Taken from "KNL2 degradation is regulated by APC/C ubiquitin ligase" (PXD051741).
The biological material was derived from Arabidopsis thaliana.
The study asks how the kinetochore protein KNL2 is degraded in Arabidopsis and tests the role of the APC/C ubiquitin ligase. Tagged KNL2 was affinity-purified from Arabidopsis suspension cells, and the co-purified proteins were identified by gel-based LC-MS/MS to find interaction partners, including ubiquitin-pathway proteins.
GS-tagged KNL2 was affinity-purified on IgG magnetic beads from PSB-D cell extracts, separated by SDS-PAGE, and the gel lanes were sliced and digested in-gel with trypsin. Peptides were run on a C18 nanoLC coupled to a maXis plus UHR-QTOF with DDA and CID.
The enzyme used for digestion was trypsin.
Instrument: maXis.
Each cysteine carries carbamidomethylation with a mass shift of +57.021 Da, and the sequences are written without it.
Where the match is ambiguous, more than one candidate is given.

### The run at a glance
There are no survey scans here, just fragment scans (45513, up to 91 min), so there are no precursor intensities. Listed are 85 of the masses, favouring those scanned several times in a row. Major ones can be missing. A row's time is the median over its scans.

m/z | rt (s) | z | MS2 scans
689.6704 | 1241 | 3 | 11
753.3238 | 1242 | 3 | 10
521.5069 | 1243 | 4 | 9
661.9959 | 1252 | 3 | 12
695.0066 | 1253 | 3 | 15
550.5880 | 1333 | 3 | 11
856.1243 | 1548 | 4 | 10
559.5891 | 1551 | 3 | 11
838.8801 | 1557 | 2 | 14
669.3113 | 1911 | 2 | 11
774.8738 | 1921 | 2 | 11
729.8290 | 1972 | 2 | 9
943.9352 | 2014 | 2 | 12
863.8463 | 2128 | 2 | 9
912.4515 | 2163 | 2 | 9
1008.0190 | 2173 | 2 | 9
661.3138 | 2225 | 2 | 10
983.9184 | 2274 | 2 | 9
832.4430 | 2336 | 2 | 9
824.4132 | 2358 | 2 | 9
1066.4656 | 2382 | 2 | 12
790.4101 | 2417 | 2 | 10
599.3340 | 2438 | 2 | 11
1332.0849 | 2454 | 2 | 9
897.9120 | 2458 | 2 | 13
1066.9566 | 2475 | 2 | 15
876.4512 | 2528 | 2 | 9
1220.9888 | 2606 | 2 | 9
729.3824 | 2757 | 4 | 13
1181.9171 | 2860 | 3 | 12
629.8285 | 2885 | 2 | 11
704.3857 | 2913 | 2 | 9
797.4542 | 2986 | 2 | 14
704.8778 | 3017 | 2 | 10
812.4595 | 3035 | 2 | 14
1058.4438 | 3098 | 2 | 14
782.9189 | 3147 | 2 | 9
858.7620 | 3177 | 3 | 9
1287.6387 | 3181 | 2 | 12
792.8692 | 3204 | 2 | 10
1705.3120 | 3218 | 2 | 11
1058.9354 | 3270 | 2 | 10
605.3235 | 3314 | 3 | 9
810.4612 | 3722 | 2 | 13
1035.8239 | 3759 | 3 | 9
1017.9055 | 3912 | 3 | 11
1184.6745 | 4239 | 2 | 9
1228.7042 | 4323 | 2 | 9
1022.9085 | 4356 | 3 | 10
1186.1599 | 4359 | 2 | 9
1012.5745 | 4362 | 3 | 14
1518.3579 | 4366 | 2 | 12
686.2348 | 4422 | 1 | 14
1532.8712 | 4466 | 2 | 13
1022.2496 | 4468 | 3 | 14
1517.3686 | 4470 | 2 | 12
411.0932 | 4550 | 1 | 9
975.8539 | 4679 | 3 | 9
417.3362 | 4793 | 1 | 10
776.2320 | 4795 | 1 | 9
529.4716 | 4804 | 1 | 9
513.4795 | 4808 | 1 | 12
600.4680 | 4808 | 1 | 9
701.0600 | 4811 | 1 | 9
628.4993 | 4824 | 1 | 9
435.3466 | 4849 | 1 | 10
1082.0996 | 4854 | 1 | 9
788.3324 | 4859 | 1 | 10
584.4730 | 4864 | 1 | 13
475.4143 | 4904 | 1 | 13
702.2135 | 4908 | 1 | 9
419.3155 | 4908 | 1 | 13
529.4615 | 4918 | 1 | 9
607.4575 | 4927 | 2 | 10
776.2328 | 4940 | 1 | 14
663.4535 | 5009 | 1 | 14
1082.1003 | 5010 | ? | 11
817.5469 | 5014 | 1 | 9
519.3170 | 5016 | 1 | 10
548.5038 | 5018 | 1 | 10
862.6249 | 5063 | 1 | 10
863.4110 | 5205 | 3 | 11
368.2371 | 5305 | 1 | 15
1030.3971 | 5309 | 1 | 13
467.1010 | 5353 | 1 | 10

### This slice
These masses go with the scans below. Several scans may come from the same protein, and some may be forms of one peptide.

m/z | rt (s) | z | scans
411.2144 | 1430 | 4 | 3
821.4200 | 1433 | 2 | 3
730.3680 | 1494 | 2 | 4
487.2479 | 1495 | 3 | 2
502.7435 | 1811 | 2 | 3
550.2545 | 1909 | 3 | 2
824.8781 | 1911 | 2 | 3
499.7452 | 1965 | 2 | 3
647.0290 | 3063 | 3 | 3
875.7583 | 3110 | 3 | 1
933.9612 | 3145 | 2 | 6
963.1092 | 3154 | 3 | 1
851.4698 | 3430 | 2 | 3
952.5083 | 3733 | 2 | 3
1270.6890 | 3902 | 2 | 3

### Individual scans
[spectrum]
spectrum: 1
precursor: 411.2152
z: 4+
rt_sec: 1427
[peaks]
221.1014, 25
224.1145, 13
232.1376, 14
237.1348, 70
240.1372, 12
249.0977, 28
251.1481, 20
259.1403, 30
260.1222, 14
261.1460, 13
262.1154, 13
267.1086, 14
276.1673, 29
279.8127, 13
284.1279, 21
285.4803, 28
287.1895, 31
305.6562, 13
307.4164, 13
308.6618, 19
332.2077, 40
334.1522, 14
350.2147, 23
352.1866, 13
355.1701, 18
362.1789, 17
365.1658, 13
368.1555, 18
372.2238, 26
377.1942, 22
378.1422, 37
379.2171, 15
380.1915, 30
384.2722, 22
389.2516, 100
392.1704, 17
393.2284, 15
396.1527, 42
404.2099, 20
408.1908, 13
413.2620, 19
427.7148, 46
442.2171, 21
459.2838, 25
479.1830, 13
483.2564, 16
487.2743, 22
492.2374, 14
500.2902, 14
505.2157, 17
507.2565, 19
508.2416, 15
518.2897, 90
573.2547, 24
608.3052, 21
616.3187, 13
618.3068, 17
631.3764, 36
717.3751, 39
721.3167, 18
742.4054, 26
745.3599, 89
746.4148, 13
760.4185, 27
Best hit: HVLHEEHELELTR
Certainty: 99%
Annotated peaks:
b2 237.1348
internal HE-H2O 249.0977
internal LH 251.1481
y2-NH3 259.1403
internal HE 267.1086
y2 276.1673
b5++ 308.6618
b3-H2O 332.2077
b3 350.2147
internal LHE-H2O 362.1789
y3-NH3 372.2238
internal HEE-H2O 378.1422
internal LHE 380.1915
y3 389.2516
internal HEE 396.1527
a4 459.2838
b4 487.2743
y4-H2O 500.2902
y4 518.2897
b5 616.3187
y5 631.3764
y6-H2O 742.4054
b6 745.3599
y6 760.4185

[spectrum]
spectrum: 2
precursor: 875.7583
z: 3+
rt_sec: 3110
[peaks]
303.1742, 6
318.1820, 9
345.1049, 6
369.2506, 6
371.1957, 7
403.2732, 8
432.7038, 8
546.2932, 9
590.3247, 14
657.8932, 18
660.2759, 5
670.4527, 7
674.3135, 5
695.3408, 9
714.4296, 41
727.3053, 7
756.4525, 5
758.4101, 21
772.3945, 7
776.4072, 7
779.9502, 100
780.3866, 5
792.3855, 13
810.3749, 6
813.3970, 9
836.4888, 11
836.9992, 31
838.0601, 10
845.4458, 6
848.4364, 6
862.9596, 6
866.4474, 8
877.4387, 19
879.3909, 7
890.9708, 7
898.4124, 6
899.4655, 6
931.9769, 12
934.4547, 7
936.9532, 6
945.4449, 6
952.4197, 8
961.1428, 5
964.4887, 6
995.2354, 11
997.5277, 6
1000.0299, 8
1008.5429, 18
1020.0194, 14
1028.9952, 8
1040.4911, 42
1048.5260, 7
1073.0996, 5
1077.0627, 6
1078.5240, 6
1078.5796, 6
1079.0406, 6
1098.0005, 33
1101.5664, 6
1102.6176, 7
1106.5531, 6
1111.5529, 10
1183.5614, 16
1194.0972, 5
Best hit: LFGIDPDSTIQYVEN[+0.9840]RPFNDQR
Certainty: 30%
Next best: LFGIDPDSTIQYVENRPFN[+0.9840]DQR (confidence 20%); something unlisted (confidence 50%)
The peaks do not settle the modification site.
Annotated peaks for the first candidate:
y2 303.1742
b3 318.1820
b5 546.2932
y21+++ 838.0601
y15++ 934.4547
y17++ 1040.4911
y18++ 1098.0005

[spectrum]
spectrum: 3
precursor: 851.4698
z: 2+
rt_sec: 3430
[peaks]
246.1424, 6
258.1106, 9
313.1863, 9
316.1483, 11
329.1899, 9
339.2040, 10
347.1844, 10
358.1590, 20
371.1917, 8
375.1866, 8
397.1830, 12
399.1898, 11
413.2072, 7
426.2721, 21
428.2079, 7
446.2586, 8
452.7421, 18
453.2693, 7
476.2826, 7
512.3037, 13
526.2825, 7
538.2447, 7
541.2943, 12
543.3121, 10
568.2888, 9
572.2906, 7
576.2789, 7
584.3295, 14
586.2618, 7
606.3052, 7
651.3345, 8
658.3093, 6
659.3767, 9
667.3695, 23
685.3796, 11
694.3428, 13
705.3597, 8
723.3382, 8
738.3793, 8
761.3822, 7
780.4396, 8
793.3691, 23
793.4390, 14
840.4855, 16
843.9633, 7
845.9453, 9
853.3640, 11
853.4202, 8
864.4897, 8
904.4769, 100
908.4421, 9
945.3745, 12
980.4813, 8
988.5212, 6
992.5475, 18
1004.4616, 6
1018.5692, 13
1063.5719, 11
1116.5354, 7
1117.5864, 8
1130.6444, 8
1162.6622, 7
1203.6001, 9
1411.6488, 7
Best hit: TILDELLPISIEM[+15.9949]AK
Certainty: 65%
Next best: something unlisted (confidence 35%)
Annotated peaks:
internal LDE 358.1590
y8++ 452.7421
internal ELLP 453.2693
y5-CH4SO 543.3121
b5 572.2906
b6-H2O 667.3695
b6 685.3796
y6 694.3428
b7-H2O 780.4396
y8 904.4769
y10 1130.6444

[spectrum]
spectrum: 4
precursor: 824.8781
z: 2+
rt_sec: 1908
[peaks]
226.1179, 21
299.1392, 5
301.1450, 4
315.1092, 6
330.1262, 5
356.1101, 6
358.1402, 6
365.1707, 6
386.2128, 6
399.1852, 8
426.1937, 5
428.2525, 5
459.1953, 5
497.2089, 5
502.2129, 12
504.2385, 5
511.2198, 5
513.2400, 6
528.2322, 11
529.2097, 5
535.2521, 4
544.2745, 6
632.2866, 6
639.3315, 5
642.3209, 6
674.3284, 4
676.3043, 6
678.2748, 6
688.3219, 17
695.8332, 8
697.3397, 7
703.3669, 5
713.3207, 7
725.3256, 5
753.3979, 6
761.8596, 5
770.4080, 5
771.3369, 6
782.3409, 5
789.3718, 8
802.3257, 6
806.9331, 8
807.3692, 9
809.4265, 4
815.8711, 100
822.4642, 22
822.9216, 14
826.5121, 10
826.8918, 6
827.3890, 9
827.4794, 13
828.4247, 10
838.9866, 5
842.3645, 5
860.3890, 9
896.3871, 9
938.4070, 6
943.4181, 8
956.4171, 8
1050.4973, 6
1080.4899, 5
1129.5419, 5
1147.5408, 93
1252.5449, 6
Best hit: EEDKPNFTGSFYSK
Certainty: 99%
Annotated peaks:
b3-H2O 356.1101
b4 502.2129
y4 544.2745
y6 688.3219
y12++ 695.8332
b6 713.3207
y7 789.3718
precursor-H2O++ 815.8711
b7-H2O 842.3645
b7 860.3890
b8-H2O 943.4181
y9 1050.4973
y10-H2O 1129.5419
y10 1147.5408
b11 1252.5449

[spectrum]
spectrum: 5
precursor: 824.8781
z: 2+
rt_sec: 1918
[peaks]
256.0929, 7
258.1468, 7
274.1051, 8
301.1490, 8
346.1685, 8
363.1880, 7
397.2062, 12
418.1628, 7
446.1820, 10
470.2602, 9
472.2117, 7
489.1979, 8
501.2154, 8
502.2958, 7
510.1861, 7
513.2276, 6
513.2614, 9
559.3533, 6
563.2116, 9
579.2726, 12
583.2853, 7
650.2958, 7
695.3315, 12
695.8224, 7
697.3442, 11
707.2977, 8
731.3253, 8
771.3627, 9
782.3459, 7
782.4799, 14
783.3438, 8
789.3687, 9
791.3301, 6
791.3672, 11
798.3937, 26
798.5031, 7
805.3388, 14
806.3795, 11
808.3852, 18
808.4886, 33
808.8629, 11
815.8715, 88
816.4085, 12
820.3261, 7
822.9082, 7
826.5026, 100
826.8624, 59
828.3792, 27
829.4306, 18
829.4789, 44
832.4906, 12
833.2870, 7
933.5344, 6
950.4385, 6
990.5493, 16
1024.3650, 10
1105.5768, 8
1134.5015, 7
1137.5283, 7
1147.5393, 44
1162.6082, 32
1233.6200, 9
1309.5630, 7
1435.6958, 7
Same precursor as scan 4 and at about the same time. Shared peaks include scan 4's y7, y10 and y12++.
Best hit: EEDKPNFTGSFYSK
Certainty: 90%
Annotated peaks:
y3 397.2062
b8-H2O++ 472.2117
b9-NH3++ 501.2154
y12++ 695.8224
y7-H2O 771.3627
y7 789.3687
precursor-H2O++ 815.8715
y10 1147.5393

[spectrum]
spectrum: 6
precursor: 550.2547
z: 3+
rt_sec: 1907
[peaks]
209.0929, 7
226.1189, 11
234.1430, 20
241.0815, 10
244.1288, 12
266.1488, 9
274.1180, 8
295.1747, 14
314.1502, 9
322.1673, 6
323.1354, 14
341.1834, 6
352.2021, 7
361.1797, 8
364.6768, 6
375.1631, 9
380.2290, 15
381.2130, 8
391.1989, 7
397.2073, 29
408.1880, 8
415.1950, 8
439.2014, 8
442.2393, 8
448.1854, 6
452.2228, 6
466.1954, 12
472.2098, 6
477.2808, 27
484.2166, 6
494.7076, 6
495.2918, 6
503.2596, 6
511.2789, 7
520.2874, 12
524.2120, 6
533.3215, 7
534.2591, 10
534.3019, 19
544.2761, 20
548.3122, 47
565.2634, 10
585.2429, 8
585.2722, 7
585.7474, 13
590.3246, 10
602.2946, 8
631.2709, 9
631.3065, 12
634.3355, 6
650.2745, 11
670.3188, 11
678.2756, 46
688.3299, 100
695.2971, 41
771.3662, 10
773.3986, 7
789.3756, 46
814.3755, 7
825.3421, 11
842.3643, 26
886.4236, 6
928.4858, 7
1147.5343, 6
The same neutral mass as scan 4, in a different charge state and at about the same time. Shared peaks include that scan's y4, y6, y7 and y10.
Best hit: EEDKPNFTGSFYSK
Certainty: 99%
Annotated peaks:
y2 234.1430
b2-H2O 241.0815
internal DKP 341.1834
y3 397.2073
b8-H2O++ 472.2098
y4 544.2761
y10-H2O++ 565.2634
y5 631.3065
y6-H2O 670.3188
y6 688.3299
b6-H2O 695.2971
y7-H2O 771.3662
y7 789.3756
b7-H2O 842.3643
y10 1147.5343

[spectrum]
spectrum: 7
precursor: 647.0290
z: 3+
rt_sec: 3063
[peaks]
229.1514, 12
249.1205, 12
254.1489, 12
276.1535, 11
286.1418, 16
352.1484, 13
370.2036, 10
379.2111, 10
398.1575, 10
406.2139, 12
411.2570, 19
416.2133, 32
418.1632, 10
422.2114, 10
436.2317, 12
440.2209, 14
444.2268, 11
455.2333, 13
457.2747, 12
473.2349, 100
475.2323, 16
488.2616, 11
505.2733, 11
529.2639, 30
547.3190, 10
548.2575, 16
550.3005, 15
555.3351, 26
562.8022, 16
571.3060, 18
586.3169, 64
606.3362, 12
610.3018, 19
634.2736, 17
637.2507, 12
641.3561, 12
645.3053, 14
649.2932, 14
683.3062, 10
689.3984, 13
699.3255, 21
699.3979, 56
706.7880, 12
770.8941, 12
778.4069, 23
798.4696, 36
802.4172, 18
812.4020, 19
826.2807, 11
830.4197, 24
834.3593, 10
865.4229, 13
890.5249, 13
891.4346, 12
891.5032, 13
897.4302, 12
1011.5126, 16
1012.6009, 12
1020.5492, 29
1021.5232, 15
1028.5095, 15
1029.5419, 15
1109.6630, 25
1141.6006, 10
Best hit: HFMLSTLPTLVILGPDGK
Certainty: 99%
Annotated peaks:
internal PTLV 411.2570
y4 416.2133
y5 473.2349
b4 529.2639
y11++ 555.3351
b10++ 571.3060
y6 586.3169
precursor-NH3+++ 641.3561
b6-H2O 699.3255
y7 699.3979
y8 798.4696
b7-H2O 812.4020
b7 830.4197
y10 1012.6009
b9 1028.5095
y11 1109.6630
b10 1141.6006

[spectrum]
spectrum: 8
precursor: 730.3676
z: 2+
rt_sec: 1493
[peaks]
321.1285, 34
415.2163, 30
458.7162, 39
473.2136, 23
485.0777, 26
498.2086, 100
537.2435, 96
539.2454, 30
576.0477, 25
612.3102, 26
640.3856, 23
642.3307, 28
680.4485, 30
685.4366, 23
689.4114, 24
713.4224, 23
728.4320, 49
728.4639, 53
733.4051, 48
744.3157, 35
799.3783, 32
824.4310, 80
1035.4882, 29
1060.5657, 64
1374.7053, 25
Best hit: GEVNHVYNIGTTR
Certainty: 90%
Annotated peaks:
b5 537.2435
b7 799.3783
y7 824.4310
y9 1060.5657

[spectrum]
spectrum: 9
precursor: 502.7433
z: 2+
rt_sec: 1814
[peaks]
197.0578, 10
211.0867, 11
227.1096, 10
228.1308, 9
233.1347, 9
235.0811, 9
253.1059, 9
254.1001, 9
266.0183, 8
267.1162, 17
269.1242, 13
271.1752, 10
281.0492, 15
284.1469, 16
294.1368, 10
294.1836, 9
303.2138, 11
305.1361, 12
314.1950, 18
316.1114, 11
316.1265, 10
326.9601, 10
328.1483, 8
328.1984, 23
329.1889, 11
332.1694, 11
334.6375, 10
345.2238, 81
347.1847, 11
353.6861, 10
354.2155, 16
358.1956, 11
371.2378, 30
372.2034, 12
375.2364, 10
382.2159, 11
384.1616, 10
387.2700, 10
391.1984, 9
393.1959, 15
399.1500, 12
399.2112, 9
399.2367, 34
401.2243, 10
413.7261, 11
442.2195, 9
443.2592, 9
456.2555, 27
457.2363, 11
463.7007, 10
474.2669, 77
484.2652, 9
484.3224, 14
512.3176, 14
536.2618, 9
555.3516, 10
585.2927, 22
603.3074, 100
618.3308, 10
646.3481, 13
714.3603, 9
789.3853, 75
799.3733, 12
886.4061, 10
Best hit: TNWEEGLR
Certainty: 99%
Annotated peaks:
y2-NH3 271.1752
internal EEG 316.1114
internal WE 316.1265
y3-NH3 328.1984
y3 345.2238
b3-H2O 384.1616
y4-H2O 456.2555
y4-NH3 457.2363
y4 474.2669
y5-H2O 585.2927
y5 603.3074
y6 789.3853
y7-NH3 886.4061

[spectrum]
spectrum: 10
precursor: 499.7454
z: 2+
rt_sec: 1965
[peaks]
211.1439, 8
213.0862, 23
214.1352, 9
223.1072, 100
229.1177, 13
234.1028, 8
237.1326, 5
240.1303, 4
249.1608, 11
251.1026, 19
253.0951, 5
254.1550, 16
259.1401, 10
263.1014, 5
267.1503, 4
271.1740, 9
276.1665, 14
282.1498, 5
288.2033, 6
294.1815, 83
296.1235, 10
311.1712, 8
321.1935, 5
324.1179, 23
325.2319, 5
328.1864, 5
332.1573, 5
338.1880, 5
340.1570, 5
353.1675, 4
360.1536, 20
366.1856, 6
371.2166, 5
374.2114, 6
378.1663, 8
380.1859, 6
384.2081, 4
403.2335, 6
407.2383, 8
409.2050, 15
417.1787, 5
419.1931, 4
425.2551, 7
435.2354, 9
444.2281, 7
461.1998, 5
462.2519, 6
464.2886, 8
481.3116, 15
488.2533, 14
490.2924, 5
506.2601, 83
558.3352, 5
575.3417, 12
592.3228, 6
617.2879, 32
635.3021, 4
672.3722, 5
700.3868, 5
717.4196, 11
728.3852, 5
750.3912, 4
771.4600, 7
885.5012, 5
Best hit: SYIEPDFK
Certainty: 85%
Next best: something unlisted (confidence 15%)
Annotated peaks:
internal PD 213.0862
a2 223.1072
b2 251.1026
internal DF 263.1014
y2 294.1815
internal PDF 360.1536
y6-NH3++ 366.1856
y3 409.2050
y4-H2O 488.2533
y4 506.2601
y5-H2O 617.2879
y5 635.3021

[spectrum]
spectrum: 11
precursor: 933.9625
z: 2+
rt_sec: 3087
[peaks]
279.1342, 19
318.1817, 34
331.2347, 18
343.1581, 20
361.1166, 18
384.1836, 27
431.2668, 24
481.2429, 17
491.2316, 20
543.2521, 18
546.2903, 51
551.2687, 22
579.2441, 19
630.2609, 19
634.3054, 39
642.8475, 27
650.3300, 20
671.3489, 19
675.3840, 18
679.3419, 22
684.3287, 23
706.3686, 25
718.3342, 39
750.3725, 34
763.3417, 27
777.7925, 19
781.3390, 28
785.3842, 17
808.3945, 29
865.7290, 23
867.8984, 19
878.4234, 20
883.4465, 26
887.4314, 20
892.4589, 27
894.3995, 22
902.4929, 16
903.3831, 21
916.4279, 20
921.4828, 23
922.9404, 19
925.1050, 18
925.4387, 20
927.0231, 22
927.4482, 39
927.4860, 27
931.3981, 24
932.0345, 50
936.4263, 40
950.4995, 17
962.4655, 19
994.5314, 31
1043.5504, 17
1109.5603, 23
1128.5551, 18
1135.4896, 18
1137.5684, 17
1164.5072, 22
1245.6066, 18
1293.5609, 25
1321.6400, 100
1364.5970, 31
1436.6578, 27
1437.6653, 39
Best hit: LFGIDPDSTIQYVENR
Certainty: 75%
Next best: something unlisted (confidence 25%)
Annotated peaks:
b3 318.1817
b4 431.2668
b5 546.2903
y6 808.3945
y7 921.4828
y9 1109.5603
y11 1321.6400
y12 1436.6578
y12 13C 1437.6653

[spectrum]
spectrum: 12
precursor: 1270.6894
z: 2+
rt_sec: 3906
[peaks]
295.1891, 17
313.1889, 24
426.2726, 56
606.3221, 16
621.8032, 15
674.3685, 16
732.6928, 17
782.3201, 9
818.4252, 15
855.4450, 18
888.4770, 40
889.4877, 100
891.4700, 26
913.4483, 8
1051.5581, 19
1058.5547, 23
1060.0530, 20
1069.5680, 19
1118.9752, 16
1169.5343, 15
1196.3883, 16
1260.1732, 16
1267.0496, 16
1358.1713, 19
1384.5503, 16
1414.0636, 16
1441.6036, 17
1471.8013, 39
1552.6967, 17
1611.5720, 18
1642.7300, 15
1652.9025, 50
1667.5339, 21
Best hit: VVNIPNSMTILDELLPISIEMAK
Certainty: 60%
Next best: something unlisted (confidence 40%)
Annotated peaks:
b3 313.1889
b4 426.2726
b8 855.4450
y8 888.4770
b10-H2O 1051.5581
b10 1069.5680
y13 1471.8013
b15 1652.9025

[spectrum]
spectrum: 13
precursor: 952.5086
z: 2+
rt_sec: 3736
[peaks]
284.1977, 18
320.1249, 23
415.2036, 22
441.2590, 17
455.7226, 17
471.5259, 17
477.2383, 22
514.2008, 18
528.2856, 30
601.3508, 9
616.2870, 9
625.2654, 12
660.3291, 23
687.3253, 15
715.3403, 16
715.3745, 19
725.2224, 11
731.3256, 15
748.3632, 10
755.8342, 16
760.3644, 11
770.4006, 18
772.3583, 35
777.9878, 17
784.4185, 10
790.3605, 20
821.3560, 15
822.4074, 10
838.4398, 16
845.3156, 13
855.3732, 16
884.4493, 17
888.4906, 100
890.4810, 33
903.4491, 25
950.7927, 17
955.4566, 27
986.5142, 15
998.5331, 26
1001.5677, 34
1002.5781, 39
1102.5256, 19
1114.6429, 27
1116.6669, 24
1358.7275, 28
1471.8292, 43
Best hit: SMTILDELLPISIEMAK
Certainty: 90%
Annotated peaks:
b3 320.1249
b4-H2O 415.2036
b5-H2O 528.2856
y6-H2O 660.3291
b7-H2O 772.3583
b7 790.3605
y8 888.4906
b8 903.4491
b9-H2O 998.5331
y9 1001.5677
y9 13C 1002.5781
y10 1114.6429
y12 1358.7275
y13 1471.8292

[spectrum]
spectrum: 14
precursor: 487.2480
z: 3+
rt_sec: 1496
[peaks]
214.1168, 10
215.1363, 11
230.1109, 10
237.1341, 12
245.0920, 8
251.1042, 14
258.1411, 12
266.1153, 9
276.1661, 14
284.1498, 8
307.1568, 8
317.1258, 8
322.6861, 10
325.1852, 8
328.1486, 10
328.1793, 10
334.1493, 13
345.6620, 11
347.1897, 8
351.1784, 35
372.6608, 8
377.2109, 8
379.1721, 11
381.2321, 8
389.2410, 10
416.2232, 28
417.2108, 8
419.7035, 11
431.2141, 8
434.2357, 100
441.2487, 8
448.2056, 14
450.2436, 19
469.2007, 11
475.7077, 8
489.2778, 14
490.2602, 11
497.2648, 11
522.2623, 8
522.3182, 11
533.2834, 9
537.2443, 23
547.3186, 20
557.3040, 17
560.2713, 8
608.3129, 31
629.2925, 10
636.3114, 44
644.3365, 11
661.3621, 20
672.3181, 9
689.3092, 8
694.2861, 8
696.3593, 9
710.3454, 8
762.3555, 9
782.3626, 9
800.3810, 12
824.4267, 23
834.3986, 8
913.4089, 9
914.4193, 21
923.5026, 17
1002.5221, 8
Best hit: GEVNHVYNIGTTR
Certainty: 99%
Annotated peaks:
internal VN 214.1168
internal HV 237.1341
a3 258.1411
y2 276.1661
internal VNH 351.1784
y3 377.2109
y4-H2O 416.2232
y4-NH3 417.2108
y4 434.2357
b8-H2O++ 448.2056
internal VNHV 450.2436
y9-NH3++ 522.2623
b5 537.2443
y5 547.3186
a6 608.3129
b6 636.3114
y6-NH3 644.3365
y6 661.3621
y7 824.4267
b8 913.4089
y8 923.5026

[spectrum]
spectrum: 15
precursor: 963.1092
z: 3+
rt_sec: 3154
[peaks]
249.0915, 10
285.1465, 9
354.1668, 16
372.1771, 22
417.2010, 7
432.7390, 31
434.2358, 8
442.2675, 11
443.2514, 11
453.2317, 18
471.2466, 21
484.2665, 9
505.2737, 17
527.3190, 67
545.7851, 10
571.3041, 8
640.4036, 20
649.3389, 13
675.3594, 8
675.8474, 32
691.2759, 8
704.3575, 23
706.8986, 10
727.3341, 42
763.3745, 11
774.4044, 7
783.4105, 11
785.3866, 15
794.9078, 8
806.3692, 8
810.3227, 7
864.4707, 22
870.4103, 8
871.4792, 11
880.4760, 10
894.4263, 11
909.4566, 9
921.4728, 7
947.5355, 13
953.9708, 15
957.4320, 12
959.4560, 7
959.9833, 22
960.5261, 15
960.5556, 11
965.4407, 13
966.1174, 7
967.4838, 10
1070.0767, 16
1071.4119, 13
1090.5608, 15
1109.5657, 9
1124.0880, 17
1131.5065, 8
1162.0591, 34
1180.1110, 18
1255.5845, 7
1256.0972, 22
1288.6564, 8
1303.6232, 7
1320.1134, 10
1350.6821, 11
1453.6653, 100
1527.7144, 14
Best hit: TM[+15.9949]EWYTENPEWWGDVSGALLPHPR
Certainty: 60%
Next best: something unlisted (confidence 40%)
Annotated peaks:
b2 249.0915
b6-H2O 810.3227
y9 947.5355
precursor-NH3+++ 957.4320
b8 1071.4119
y21++ 1255.5845
y22++ 1320.1134

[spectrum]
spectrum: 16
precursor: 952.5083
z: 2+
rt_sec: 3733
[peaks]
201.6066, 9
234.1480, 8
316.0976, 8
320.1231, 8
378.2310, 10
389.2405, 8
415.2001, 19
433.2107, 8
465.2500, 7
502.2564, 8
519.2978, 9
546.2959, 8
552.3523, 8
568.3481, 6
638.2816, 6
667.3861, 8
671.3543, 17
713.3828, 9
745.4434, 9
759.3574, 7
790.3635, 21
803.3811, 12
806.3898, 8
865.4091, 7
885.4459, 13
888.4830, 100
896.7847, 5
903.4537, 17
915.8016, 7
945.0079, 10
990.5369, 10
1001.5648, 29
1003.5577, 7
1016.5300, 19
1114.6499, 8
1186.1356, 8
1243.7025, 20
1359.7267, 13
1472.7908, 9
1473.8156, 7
The same precursor as scan 13 and at about the same time. The peaks in common include scan 13's b3, b7, b8, y8, y9 and y10.
Best hit: SMTILDELLPISIEMAK
Certainty: 90%
Annotated peaks:
b3 320.1231
b4-H2O 415.2001
b4 433.2107
b5 546.2959
y12-NH3++ 671.3543
b7 790.3635
b8-H2O 885.4459
y8 888.4830
b8 903.4537
y9 1001.5648
b9 1016.5300
y10 1114.6499
y11 1243.7025

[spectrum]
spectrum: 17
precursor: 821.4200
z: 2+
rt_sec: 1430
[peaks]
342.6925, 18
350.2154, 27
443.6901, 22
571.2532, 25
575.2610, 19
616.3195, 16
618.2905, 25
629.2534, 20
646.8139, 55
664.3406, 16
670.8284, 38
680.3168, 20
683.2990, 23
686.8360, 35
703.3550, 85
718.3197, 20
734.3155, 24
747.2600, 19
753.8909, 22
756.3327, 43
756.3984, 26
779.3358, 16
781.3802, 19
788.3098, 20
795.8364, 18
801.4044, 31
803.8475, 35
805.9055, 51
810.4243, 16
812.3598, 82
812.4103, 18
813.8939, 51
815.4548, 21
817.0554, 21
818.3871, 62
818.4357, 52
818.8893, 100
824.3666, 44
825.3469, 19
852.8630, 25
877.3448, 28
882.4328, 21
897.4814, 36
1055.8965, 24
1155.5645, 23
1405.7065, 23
Best hit: HVLHEEHELELTR
Certainty: 99%
Annotated peaks:
b3 350.2154
b5 616.3195
b10-H2O++ 618.2905
y10++ 646.8139
y11++ 703.3550
precursor-H2O++ 812.4103
y7 897.4814
y9 1155.5645
y11 1405.7065

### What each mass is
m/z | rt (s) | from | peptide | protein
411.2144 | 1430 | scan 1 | HVLHEEHELELTR | At1g60420
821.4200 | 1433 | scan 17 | HVLHEEHELELTR | At1g60420
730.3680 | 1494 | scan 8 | GEVNHVYNIGTTR | RHM3
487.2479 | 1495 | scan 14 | GEVNHVYNIGTTR | RHM3
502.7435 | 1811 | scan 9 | TNWEEGLR | RHM3
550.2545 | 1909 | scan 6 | EEDKPNFTGSFYSK | RHM3
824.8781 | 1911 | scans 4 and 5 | EEDKPNFTGSFYSK | RHM3
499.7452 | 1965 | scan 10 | SYIEPDFK | RHM3
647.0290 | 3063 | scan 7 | HFMLSTLPTLVILGPDGK | At1g60420
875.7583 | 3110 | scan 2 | LFGIDPDSTIQYVEN[+0.9840]RPFNDQR (only a guess) | RHM3, if the peptide is right
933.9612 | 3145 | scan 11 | LFGIDPDSTIQYVENR (uncertain) | RHM3, if the peptide is right
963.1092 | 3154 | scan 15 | TM[+15.9949]EWYTENPEWWGDVSGALLPHPR (uncertain) | RHM3, if the peptide is right
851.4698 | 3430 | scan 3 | TILDELLPISIEM[+15.9949]AK (uncertain) | RHM3 (or a close relative), if the peptide is right
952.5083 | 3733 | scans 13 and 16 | SMTILDELLPISIEMAK | RHM3 (or a close relative)
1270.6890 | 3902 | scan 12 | VVNIPNSMTILDELLPISIEMAK (uncertain) | RHM3, if the peptide is right

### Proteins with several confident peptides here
- Scans 1, 7 and 17: 2 peptides of Probable nucleoredoxin 1 (At1g60420, O80763). These scans cover residues 278-295 and 500-512 of its 578 residues.
- Scans 4, 5, 6, 8, 9, 10, 13, 14 and 16: 5 peptides of Trifunctional UDP-glucose 4,6-dehydratase/UDP-4-keto-6-deoxy-D-glucose 3,5-epimerase/UDP-4-keto-L-rhamnose-reductase RHM3 (RHM3, Q9LH76). These scans cover residues 242-254, 306-313, 500-513, 563-579 and 605-612 of its 664 residues. 1 of the peptides could also come from a close relative. Scans 2, 3, 11, 12 and 15 may belong here too.